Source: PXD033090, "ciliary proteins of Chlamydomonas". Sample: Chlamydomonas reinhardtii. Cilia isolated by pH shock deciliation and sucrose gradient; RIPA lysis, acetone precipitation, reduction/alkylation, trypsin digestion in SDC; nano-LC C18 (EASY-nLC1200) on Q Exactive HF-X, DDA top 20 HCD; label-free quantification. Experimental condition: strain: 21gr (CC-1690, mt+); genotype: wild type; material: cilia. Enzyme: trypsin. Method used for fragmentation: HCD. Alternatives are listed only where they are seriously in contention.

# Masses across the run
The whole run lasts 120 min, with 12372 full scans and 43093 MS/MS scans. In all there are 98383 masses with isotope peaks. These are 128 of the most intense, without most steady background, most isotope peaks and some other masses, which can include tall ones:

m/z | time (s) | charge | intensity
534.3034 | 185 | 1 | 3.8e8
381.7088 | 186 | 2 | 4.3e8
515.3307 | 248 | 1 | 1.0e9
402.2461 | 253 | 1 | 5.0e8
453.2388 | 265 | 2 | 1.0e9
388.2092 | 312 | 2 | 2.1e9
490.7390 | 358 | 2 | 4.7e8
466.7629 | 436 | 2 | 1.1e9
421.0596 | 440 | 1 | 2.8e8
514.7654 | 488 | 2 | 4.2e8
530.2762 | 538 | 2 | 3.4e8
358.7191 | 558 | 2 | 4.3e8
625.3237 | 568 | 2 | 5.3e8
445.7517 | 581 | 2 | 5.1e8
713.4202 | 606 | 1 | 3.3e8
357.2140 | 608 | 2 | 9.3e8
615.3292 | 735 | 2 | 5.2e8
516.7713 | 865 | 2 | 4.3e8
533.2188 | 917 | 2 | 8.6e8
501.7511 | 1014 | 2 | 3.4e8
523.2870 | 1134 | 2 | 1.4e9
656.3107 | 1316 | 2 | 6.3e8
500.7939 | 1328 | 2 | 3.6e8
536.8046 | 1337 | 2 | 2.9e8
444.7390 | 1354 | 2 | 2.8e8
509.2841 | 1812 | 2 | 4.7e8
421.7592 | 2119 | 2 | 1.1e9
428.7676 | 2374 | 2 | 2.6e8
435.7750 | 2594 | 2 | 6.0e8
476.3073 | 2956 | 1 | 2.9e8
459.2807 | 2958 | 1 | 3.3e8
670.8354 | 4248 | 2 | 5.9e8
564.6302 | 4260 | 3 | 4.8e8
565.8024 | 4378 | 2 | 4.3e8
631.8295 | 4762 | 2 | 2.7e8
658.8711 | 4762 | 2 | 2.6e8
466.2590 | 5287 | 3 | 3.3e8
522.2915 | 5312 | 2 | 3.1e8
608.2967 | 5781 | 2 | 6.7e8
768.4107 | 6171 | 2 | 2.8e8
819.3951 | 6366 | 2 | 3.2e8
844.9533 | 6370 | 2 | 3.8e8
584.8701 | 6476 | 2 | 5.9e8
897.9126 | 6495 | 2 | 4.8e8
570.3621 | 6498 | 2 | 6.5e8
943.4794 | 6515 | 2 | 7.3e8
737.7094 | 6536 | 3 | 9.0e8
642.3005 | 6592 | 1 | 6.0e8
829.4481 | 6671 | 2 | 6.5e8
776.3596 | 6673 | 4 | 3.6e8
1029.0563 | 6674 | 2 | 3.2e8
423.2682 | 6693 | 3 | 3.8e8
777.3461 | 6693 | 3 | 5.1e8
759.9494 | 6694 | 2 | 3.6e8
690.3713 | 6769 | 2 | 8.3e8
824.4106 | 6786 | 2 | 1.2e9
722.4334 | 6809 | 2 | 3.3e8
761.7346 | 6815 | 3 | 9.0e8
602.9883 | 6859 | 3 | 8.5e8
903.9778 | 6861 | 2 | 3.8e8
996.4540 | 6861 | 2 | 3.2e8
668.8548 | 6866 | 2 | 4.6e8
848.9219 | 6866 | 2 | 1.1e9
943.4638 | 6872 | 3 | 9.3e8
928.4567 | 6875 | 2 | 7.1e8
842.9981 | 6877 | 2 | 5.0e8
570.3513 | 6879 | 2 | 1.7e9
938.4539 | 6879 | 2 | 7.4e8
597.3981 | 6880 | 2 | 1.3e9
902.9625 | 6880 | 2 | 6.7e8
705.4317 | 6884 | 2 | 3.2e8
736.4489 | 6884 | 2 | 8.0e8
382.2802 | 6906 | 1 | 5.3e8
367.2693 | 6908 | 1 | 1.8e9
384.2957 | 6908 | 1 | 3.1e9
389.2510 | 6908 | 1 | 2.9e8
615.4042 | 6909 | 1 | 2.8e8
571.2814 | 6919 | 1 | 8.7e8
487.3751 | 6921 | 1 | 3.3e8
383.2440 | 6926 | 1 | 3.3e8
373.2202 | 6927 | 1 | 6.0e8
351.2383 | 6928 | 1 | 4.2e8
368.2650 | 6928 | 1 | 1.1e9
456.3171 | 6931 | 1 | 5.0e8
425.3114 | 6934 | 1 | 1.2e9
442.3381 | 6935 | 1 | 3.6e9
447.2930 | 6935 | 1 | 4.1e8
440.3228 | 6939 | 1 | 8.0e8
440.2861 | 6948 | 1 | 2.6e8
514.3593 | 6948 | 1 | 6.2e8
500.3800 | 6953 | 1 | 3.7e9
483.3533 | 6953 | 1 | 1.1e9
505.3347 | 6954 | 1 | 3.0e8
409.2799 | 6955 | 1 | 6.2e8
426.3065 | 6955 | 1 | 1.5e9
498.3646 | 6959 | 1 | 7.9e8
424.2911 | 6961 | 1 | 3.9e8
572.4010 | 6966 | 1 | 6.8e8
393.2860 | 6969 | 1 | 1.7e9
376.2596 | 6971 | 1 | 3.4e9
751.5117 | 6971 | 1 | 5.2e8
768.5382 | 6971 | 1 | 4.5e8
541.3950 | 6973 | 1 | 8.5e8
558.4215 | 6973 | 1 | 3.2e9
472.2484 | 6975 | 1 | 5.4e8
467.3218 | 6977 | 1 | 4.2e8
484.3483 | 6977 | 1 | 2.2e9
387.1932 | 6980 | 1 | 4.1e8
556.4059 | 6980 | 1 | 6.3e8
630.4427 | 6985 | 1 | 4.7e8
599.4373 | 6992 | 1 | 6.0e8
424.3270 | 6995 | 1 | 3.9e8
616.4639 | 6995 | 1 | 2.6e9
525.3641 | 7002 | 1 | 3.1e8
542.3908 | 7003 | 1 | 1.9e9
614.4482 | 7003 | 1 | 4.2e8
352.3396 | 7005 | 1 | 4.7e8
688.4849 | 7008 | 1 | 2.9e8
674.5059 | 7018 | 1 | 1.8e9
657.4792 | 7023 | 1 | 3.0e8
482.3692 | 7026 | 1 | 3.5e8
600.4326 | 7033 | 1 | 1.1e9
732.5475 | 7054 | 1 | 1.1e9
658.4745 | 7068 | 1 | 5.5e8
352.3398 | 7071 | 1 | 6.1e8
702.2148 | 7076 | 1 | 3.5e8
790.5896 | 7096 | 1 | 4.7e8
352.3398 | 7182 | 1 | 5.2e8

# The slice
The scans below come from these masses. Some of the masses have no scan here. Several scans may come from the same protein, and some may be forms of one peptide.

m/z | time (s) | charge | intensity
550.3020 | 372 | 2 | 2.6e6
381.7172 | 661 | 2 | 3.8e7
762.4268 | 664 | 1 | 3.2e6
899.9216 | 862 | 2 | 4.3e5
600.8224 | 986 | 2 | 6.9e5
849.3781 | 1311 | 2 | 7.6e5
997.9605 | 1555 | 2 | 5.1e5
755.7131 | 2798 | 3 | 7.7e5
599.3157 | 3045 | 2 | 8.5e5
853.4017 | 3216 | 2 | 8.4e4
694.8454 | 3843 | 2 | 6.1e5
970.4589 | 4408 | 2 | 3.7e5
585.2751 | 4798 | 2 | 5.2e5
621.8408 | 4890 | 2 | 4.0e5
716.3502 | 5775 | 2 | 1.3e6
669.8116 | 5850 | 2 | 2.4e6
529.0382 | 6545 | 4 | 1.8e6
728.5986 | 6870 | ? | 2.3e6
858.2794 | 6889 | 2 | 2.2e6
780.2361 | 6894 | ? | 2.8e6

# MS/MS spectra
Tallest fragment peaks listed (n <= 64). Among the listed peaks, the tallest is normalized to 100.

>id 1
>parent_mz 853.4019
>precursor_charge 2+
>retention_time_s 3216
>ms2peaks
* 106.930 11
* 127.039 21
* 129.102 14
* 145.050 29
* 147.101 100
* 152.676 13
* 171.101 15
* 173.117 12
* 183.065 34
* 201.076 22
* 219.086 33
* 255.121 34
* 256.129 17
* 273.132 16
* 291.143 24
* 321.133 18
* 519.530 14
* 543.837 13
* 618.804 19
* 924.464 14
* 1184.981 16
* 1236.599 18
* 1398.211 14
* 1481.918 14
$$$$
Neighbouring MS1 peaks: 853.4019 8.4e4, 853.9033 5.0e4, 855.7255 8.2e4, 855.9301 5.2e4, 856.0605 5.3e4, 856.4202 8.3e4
Candidate: no confident match

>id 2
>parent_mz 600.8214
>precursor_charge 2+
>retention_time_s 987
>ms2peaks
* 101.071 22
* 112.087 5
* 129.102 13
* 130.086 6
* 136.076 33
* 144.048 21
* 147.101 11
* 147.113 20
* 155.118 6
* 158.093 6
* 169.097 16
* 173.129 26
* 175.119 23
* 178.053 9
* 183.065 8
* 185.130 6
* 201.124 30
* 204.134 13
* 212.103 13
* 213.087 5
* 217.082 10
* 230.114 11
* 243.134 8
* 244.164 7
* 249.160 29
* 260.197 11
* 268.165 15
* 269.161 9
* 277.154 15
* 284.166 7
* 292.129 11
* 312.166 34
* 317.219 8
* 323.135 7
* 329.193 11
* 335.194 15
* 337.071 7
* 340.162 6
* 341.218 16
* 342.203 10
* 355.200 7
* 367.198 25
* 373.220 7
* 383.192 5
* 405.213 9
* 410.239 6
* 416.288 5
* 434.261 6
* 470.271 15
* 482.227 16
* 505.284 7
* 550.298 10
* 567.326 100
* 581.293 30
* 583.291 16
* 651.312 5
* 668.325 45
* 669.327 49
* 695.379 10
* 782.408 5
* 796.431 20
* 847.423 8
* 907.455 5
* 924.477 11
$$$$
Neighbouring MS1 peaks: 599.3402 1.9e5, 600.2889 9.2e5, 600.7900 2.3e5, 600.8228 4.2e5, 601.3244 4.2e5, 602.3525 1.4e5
Candidate: LYQTQPPPTR
Certainty: very strong
Protein: Uncharacterized protein (CHLRE_08g369250v5, A0A2K3DH26)
Matched peaks:
mz,ion
175.119,y1
373.220,y3
470.271,y4
567.326,y5
284.166,y5++
695.379,y6
796.431,y7
277.154,b2
405.213,b3
158.093,y1-NH3
550.298,y5-NH3
249.160,a2
101.071,Q immonium
112.087,R-NH3 immonium
136.076,Y immonium

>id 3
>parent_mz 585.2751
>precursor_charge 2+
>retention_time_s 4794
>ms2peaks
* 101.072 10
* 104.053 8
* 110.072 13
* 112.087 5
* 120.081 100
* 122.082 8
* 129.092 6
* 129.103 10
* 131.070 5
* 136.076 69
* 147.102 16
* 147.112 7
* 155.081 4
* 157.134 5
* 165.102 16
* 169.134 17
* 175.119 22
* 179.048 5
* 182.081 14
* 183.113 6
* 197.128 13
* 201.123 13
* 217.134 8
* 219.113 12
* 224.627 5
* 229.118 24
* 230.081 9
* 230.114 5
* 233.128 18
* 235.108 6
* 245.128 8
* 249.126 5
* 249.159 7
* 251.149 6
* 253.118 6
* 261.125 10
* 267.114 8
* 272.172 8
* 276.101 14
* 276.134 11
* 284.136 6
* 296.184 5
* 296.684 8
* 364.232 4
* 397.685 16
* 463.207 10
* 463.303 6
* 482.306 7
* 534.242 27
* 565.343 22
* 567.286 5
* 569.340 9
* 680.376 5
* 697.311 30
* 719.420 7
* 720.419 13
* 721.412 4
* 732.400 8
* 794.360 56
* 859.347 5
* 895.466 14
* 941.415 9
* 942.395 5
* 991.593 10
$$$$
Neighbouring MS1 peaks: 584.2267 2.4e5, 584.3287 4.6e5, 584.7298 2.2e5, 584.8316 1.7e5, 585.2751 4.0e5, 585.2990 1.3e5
Candidate: LDFPYAGC(cam)AR
Certainty: very strong
Protein: Pherophorin domain-containing protein (CHLRE_05g238650v5, A0A2K3DT03)
Matched peaks:
mz,ion
175.119,y1
463.207,y4
534.242,y5
697.311,y6
794.360,y7
397.685,y7++
941.415,y8
229.118,b2
201.123,a2
217.134,int(FP-CO)
233.128,int(PY-CO)
235.108,int(YA)
245.128,int(FP)
261.125,int(PY)
112.087,R-NH3 immonium
120.081,F immonium
136.076,Y immonium

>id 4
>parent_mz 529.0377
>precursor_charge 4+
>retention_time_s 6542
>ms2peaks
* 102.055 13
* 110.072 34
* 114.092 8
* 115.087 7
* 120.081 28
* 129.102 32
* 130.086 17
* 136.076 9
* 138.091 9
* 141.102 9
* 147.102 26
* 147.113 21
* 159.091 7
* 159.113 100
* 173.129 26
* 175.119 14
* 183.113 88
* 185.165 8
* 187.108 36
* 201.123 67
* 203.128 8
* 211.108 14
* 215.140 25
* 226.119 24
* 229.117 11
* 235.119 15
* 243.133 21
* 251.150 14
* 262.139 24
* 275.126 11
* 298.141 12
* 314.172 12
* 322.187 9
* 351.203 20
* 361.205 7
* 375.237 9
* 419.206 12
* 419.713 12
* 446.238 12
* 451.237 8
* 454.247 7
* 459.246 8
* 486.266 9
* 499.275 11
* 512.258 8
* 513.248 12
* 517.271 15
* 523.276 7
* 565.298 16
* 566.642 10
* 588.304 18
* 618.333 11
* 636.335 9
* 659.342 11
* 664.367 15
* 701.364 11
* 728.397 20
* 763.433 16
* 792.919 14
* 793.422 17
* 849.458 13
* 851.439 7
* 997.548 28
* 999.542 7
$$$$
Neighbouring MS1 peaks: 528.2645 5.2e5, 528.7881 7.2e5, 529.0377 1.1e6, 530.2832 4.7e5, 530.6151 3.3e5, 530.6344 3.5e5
Candidate: EVSVLEALHHPHVVGFVDK with an M+1 precursor
Certainty: strong
Protein: Protein kinase domain-containing protein (CHLRE_03g164250v5, A0A2K3DWM0)
Matched peaks:
mz,ion
147.113,y1
262.139,y2
361.205,y3
565.298,y5
664.367,y6
763.433,y7
997.548,y9
499.275,y9++
636.335,y11++
792.919,y14++
849.458,y15++
566.642,y15+++
229.117,b2
129.102,y1-H2O
130.086,y1-NH3
211.108,b2-H2O
298.141,b3-H2O
102.055,a1
201.123,a2
314.172,int(LEA)
322.187,int(ALH)
459.246,int(ALHH)
110.072,H immonium
120.081,F immonium
793.422,y14++ isotope

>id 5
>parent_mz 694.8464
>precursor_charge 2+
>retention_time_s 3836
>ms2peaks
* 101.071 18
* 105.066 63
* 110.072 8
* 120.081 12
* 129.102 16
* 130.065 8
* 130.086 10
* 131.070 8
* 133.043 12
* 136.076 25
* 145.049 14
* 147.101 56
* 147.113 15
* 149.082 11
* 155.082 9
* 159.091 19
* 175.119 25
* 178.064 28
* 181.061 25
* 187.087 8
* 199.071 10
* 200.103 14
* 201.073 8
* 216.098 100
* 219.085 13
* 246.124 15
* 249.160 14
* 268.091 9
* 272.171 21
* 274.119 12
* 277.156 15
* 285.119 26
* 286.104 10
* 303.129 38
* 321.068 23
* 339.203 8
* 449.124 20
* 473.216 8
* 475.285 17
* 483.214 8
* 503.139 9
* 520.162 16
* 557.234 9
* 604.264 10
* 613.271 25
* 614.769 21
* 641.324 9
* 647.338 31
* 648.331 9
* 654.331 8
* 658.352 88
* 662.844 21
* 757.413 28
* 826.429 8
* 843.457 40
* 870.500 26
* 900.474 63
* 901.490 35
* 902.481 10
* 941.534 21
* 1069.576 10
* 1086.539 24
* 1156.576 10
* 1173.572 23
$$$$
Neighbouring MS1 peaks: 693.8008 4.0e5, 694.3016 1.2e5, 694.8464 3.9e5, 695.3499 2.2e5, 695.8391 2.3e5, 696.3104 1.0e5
Candidate: SQSWGPVGDNTLK
Certainty: very strong
Protein: Pherophorin domain-containing protein (CHLRE_05g238650v5, A0A2K3DT03)
Matched peaks:
mz,ion
147.113,y1
475.285,y4
647.338,y6
843.457,y8
900.474,y9
1086.539,y10
1173.572,y11
216.098,b2
303.129,b3
129.102,y1-H2O
130.086,y1-NH3
826.429,y8-NH3
1156.576,y11-NH3
199.071,b2-NH3
285.119,b3-H2O
286.104,b3-NH3
101.071,Q immonium
159.091,W immonium
Looks chimeric with: C(cam)C(cam)QALVPGISER, charge 2, m/z 695.34; its peaks: y1 175.119, b2 321.068, b3 449.124, b4 520.162, y6 658.352, y7 757.413, y8 870.500, y9 941.534

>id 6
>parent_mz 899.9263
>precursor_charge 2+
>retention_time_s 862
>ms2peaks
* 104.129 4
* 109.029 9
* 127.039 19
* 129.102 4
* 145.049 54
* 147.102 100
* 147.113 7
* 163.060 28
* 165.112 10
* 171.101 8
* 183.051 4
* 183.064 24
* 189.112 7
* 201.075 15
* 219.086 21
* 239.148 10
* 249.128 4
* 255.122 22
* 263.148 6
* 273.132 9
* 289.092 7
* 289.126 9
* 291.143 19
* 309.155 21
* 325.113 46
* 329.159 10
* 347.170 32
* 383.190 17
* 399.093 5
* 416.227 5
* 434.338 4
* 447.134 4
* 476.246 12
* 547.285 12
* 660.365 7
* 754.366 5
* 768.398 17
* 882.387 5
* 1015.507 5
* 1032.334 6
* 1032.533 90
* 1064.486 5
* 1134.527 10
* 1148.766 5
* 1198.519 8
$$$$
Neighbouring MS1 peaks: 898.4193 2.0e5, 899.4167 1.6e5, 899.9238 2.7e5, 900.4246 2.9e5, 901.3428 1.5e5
Candidate: KAEFYFDYNMRWK with an M+1 precursor
Certainty: weak
Protein: Pherophorin domain-containing protein (CHLRE_05g238650v5, A0A2K3DT03), if the peptide is right
Matched peaks:
mz,ion
147.113,y1
476.246,b4
1064.486,b8
129.102,y1-H2O

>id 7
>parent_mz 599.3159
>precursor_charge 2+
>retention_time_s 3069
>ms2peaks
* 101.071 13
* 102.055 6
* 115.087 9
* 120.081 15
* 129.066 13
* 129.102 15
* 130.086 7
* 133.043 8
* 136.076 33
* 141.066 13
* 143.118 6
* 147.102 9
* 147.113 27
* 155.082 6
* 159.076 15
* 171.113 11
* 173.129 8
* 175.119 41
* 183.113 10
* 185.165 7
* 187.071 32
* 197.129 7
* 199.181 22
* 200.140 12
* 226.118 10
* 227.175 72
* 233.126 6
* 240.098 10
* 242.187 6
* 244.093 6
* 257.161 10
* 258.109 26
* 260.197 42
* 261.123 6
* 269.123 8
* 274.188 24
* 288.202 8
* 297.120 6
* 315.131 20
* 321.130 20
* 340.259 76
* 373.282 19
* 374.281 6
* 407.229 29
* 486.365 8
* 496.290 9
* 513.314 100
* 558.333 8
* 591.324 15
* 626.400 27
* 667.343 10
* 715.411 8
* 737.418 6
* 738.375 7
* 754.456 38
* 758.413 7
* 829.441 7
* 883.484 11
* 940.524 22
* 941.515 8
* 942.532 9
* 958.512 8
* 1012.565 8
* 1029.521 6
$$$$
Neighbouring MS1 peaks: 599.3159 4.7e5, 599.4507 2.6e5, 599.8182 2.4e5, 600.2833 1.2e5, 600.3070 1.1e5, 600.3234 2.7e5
Candidate: ADAGEQLPQLR
Certainty: very strong
Protein: EF-hand domain-containing protein (CHLRE_01g055428v5, A0A2K3E8C8)
Matched peaks:
mz,ion
175.119,y1
288.202,y2
513.314,y4
626.400,y5
754.456,y6
940.524,y8
187.071,b2
258.109,b3
315.131,b4
496.290,y4-NH3
240.098,b3-H2O
297.120,b4-H2O
159.076,a2
244.093,int(DAG)
101.071,Q immonium
102.055,E immonium

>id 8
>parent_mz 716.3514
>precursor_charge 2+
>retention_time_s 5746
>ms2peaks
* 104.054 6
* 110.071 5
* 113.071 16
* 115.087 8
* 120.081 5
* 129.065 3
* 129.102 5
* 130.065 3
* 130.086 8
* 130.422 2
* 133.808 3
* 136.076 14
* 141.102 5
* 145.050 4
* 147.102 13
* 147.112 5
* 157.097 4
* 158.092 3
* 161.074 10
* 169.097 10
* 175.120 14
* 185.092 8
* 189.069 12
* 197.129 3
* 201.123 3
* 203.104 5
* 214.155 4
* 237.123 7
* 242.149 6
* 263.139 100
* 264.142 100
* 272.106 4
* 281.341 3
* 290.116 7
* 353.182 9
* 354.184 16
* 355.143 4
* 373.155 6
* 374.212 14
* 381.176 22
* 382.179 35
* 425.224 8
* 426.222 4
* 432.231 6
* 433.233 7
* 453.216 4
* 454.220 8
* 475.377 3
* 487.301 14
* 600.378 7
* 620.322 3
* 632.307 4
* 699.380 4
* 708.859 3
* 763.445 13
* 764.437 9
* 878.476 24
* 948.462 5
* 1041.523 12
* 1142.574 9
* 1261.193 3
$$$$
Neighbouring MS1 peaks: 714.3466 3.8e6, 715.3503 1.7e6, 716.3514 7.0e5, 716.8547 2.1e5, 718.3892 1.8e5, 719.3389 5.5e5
Candidate: GMTTYDYIIAQR
Certainty: very strong
Protein: S-acyltransferase (CHLRE_10g429600v5, A0A2K3D9R9)
Matched peaks:
mz,ion
175.120,y1
374.212,y3
487.301,y4
600.378,y5
763.445,y6
878.476,y7
1041.523,y8
1142.574,y9
189.069,b2
290.116,b3
158.092,y1-NH3
272.106,b3-H2O
373.155,b4-H2O
161.074,a2
104.054,M immonium
136.076,Y immonium

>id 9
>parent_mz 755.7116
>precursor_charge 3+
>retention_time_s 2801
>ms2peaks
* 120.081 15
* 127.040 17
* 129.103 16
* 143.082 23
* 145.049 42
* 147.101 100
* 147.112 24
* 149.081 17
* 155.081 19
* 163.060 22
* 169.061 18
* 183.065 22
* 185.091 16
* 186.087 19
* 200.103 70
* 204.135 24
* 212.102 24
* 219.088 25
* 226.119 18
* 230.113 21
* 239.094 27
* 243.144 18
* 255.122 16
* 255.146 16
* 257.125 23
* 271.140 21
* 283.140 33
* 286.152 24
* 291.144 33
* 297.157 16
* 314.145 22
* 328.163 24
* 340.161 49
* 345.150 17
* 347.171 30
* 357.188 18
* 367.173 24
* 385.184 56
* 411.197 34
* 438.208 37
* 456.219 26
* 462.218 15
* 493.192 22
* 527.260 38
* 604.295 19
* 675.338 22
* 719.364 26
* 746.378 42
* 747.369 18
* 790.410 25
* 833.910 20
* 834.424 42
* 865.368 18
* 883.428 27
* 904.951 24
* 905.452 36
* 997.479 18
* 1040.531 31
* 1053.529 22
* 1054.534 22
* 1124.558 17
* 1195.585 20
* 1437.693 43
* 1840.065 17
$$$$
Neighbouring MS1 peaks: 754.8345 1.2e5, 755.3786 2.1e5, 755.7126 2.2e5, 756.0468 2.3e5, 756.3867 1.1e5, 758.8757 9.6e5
Candidate: AAGAGGAAASAAGGGAAAGLHAAGAGAGSGK with an M+1 precursor
Certainty: very strong
Protein: S-acyltransferase (CHLRE_10g429600v5, A0A2K3D9R9)
Matched peaks:
mz,ion
147.112,y1
204.135,y2
604.295,y8
675.338,y9
746.378,y10
883.428,y11
1053.529,y13
1124.558,y14
1437.693,y19
719.364,y19++
790.410,y21++
833.910,y22++
904.951,y24++
997.479,y27++
143.082,b2
200.103,b3
271.140,b4
328.163,b5
385.184,b6
456.219,b7
527.260,b8
129.103,y1-H2O
230.113,y6-NH3++
367.173,b6-H2O
438.208,b7-H2O
243.144,a4
357.188,a6
186.087,int(GAG)
257.125,int(AGAG)
905.452,y24++ isotope
1054.534,y13 isotope

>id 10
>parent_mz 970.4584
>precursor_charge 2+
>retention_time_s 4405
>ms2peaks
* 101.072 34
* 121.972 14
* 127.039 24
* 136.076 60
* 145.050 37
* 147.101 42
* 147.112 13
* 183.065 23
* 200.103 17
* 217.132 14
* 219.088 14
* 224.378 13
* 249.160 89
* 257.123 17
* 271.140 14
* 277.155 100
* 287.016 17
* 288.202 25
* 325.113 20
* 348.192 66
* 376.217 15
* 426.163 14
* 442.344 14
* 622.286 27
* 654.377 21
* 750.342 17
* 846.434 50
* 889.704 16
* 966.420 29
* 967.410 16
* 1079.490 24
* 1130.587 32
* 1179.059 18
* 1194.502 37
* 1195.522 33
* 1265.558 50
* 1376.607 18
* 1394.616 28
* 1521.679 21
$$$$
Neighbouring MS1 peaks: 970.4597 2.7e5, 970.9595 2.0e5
Candidate: YLAAQQADLSEQMDGTAK
Certainty: very strong
Protein: Ammonium transporter (Q8LRM4)
Matched peaks:
mz,ion
147.112,y1
376.217,y4
622.286,y6
750.342,y7
966.420,y9
1079.490,y10
1265.558,y12
1521.679,y14
277.155,b2
348.192,b3
1376.607,y13-NH3
249.160,a2
200.103,int(AQ)
257.123,int(QQ)
271.140,int(AAQ)
101.072,Q immonium
136.076,Y immonium

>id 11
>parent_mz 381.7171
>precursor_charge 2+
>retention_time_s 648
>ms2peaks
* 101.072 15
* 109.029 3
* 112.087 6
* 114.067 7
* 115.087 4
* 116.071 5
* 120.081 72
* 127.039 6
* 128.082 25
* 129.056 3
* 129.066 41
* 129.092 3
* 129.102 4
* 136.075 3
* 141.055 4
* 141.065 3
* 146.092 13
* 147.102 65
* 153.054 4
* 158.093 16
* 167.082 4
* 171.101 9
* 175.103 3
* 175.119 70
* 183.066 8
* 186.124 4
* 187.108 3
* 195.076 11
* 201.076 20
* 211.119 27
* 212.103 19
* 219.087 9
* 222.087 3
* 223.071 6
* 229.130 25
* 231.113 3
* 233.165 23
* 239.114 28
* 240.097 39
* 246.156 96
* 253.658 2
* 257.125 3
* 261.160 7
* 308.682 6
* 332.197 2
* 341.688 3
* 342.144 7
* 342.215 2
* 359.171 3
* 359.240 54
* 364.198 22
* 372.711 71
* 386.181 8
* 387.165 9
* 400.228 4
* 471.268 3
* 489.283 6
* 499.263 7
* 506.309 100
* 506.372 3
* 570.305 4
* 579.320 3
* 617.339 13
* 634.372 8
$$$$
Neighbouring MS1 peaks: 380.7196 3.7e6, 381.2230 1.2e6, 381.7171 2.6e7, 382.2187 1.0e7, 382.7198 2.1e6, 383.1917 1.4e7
Candidate: GAGAFALR
Certainty: strong
Protein: Midasin (CHLRE_03g161800v5, A0A2K3DWG3)
Matched peaks:
mz,ion
175.119,y1
359.240,y3
506.309,y4
253.658,y4++
634.372,y6
129.066,b2
257.125,b4
342.215,y3-NH3
489.283,y4-NH3
617.339,y6-NH3
239.114,b4-H2O
386.181,b5-H2O
570.305,b7-H2O
101.072,a2
158.093,a3
229.130,a4
372.711,precursor-H2O++
332.197,int(FAL)
112.087,R-NH3 immonium
120.081,F immonium

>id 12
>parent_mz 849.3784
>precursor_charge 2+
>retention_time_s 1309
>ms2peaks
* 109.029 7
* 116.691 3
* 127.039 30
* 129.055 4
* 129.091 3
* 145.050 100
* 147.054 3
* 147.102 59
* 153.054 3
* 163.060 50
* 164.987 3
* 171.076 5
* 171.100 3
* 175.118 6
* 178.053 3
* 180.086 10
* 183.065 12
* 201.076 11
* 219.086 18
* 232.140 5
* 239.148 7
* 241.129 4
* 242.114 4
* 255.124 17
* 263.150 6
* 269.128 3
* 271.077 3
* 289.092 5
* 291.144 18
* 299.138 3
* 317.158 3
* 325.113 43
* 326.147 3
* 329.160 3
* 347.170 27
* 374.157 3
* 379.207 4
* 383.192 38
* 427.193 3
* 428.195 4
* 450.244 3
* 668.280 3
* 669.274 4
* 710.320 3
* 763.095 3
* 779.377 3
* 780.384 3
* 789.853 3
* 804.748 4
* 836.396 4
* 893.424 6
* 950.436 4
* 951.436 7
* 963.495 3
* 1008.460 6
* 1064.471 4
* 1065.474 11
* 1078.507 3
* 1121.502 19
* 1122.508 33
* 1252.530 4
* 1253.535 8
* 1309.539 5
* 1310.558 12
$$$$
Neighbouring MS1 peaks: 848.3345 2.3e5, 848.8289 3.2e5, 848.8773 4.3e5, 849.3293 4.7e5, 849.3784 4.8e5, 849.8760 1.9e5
Candidate: TSAGAGMGGGGGGGGGGTAFGR with an M+1 precursor
Certainty: strong
Protein: EF-hand domain-containing protein (CHLRE_01g055428v5, A0A2K3E8C8)
Matched peaks:
mz,ion
175.118,y1
232.140,y2
379.207,y3
450.244,y4
779.377,y9
836.396,y10
893.424,y11
950.436,y12
1064.471,y14
1121.502,y15
1252.530,y16
710.320,y19-H2O++
171.076,b2-H2O
242.114,b3-H2O
299.138,b4-H2O
427.193,b6-H2O
780.384,y9 isotope
951.436,y12 isotope
1065.474,y14 isotope
1122.508,y15 isotope
1253.535,y16 isotope

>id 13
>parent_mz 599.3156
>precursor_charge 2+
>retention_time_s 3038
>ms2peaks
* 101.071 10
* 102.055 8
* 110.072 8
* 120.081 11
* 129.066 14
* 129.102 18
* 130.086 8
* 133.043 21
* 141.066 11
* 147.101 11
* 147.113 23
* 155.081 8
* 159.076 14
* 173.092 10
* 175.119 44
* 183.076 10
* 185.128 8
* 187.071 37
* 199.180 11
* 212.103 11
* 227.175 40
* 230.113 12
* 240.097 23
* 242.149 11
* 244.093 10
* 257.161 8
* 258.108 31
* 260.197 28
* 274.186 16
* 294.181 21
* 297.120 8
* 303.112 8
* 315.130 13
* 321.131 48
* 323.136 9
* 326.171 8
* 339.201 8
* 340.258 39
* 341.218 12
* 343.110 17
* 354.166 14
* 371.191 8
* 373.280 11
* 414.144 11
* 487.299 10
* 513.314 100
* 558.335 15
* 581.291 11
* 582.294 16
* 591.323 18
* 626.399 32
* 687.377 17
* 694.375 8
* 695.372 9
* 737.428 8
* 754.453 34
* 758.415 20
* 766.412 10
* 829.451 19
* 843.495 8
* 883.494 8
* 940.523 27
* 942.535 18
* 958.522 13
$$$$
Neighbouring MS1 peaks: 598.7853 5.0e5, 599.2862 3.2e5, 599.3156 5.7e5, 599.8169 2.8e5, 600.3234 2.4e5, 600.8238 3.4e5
Same precursor as scan 7. The peaks in common include that scan's b2, b3, b4, y1, y4, y5, y6 and y8.
Candidate: ADAGEQLPQLR
Certainty: very strong
Protein: EF-hand domain-containing protein (CHLRE_01g055428v5, A0A2K3E8C8)
Matched peaks:
mz,ion
175.119,y1
513.314,y4
626.399,y5
754.453,y6
883.494,y7
940.523,y8
187.071,b2
258.108,b3
315.130,b4
737.428,y6-NH3
240.097,b3-H2O
297.120,b4-H2O
159.076,a2
230.113,a3
244.093,int(DAG)
339.201,int(QLP)
371.191,int(EQL)
101.071,Q immonium
102.055,E immonium

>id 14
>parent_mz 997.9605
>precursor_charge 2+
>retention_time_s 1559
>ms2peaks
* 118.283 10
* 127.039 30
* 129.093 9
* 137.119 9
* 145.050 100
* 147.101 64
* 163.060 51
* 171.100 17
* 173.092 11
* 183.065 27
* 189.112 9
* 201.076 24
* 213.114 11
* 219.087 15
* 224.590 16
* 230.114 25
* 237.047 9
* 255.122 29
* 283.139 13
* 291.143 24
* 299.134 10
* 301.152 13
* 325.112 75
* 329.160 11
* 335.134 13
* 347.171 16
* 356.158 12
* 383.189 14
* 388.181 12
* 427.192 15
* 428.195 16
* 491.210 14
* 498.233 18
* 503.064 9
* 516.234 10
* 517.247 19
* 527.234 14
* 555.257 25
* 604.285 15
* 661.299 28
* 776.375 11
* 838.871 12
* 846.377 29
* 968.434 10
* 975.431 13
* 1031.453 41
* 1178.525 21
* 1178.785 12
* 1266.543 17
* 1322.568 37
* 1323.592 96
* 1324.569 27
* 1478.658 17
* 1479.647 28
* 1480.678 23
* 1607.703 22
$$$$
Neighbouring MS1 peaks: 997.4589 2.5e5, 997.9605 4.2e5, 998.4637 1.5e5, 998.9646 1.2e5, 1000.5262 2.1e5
Candidate: TAGASGAGVGSFGGAGQGSGGGGGGR with an M+1 precursor
Certainty: strong
Protein: EF-hand domain-containing protein (CHLRE_01g055428v5, A0A2K3E8C8)
Matched peaks:
mz,ion
517.247,y7
604.285,y8
661.299,y9
846.377,y11
1031.453,y14
1178.525,y15
1322.568,y17
1478.658,y19
173.092,b2
230.114,b3
301.152,b4
388.181,b5
516.234,b7
329.160,y4-NH3
838.871,y22-NH3++
283.139,b4-H2O
427.192,b6-H2O
498.233,b7-H2O
555.257,b8-H2O

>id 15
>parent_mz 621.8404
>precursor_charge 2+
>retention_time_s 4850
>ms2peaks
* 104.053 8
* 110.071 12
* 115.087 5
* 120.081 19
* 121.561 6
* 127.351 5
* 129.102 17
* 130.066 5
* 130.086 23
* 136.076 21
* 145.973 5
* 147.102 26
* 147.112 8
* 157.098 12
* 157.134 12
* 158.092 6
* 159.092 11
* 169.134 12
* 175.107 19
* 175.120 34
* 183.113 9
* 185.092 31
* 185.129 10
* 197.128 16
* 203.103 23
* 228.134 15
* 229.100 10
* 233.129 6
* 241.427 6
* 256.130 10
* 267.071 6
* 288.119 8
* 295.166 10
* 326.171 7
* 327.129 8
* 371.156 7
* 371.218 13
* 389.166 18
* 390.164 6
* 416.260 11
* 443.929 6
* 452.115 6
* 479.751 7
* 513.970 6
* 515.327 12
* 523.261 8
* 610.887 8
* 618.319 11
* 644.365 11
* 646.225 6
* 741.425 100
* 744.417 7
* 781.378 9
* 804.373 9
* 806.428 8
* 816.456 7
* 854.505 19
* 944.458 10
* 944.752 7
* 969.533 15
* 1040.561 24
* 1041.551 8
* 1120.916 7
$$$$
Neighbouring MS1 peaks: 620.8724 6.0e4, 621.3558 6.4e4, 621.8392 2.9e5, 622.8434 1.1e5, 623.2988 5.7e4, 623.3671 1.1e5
Candidate: TTADLPEVQLR
Certainty: very strong
Protein: Uncharacterized protein (CHLRE_08g369250v5, A0A2K3DH26)
Matched peaks:
mz,ion
175.120,y1
416.260,y3
515.327,y4
644.365,y5
741.425,y6
371.218,y6++
854.505,y7
969.533,y8
1040.561,y9
203.103,b2
389.166,b4
158.092,y1-NH3
185.092,b2-H2O
256.130,b3-H2O
371.156,b4-H2O
175.107,a2
228.134,int(VQ)
288.119,int(TAD)
326.171,int(DLP)

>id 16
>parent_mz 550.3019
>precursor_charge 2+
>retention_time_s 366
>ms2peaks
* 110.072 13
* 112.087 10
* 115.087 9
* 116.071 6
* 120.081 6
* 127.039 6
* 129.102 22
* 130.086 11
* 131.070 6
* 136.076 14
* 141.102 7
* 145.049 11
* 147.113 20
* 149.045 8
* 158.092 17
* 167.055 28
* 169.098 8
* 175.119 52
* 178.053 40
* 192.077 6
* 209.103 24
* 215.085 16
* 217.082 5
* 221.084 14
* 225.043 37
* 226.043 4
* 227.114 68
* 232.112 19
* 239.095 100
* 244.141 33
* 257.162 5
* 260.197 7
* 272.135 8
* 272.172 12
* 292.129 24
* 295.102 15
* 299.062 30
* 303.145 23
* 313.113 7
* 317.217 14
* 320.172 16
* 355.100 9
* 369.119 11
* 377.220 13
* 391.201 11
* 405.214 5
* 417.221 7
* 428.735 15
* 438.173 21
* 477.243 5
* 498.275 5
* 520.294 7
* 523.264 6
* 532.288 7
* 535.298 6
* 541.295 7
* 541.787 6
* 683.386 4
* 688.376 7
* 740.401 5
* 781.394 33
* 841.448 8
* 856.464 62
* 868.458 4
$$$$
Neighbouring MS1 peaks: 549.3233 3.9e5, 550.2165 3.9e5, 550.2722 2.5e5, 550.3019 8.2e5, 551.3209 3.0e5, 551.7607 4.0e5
Candidate: SRPASALGAGGR
Certainty: very strong
Protein: Uncharacterized protein (CHLRE_08g369250v5, A0A2K3DH26)
Matched peaks:
mz,ion
175.119,y1
417.221,y5
688.376,y8
856.464,y10
428.735,y10++
244.141,b2
683.386,b7
740.401,b8
868.458,b10
158.092,y1-NH3
272.135,y3-NH3
498.275,y11-NH3++
227.114,b2-NH3
541.295,precursor-H2O++
541.787,precursor-NH3++
112.087,R-NH3 immonium

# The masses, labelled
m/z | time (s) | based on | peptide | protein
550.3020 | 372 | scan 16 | SRPASALGAGGR | Uncharacterized protein (A0A2K3DH26)
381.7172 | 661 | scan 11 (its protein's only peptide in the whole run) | GAGAFALR | Midasin (A0A2K3DWG3) (rests on one peptide)
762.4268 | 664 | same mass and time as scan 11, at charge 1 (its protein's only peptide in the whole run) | GAGAFALR | Midasin (A0A2K3DWG3) (rests on one peptide)
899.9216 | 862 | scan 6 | KAEFYFDYNMRWK with an M+1 precursor (only a guess) | Pherophorin domain-containing protein (A0A2K3DT03), if the peptide is right
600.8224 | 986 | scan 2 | LYQTQPPPTR | Uncharacterized protein (A0A2K3DH26)
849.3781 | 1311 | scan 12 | TSAGAGMGGGGGGGGGGTAFGR with an M+1 precursor | EF-hand domain-containing protein (A0A2K3E8C8)
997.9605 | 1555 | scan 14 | TAGASGAGVGSFGGAGQGSGGGGGGR with an M+1 precursor | EF-hand domain-containing protein (A0A2K3E8C8)
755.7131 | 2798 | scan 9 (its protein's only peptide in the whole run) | AAGAGGAAASAAGGGAAAGLHAAGAGAGSGK with an M+1 precursor | S-acyltransferase (A0A2K3D9R9) (rests on one peptide)
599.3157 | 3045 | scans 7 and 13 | ADAGEQLPQLR | EF-hand domain-containing protein (A0A2K3E8C8)
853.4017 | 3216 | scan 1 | unknown | -
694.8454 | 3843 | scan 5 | SQSWGPVGDNTLK | Pherophorin domain-containing protein (A0A2K3DT03)
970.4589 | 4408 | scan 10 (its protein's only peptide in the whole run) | YLAAQQADLSEQMDGTAK | Ammonium transporter (Q8LRM4) (rests on one peptide)
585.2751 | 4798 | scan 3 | LDFPYAGC(cam)AR | Pherophorin domain-containing protein (A0A2K3DT03)
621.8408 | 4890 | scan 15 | TTADLPEVQLR | Uncharacterized protein (A0A2K3DH26)
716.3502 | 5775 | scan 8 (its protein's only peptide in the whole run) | GMTTYDYIIAQR | S-acyltransferase (A0A2K3D9R9) (rests on one peptide)
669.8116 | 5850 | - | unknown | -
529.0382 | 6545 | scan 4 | EVSVLEALHHPHVVGFVDK with an M+1 precursor | Protein kinase domain-containing protein (A0A2K3DWM0)
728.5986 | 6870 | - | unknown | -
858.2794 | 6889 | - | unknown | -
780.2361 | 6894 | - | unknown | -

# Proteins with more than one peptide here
- Scans 2, 15 and 16: 3 peptides of Uncharacterized protein (CHLRE_08g369250v5, A0A2K3DH26). These scans cover residues 86-97, 538-548 and 602-611 of its 788 residues.
- Scans 3 and 5: 2 peptides of Pherophorin domain-containing protein (CHLRE_05g238650v5, A0A2K3DT03). These scans cover residues 37-46 and 489-501 of its 558 residues. Scan 6 may belong here too.
- Scans 7, 12, 13 and 14: 3 peptides of EF-hand domain-containing protein (CHLRE_01g055428v5, A0A2K3E8C8). These scans cover residues 279-300, 302-327 and 361-371 of its 405 residues.
- Scans 8 and 9: 2 peptides of S-acyltransferase (CHLRE_10g429600v5, A0A2K3D9R9). These scans cover residues 207-218 and 282-312 of its 629 residues.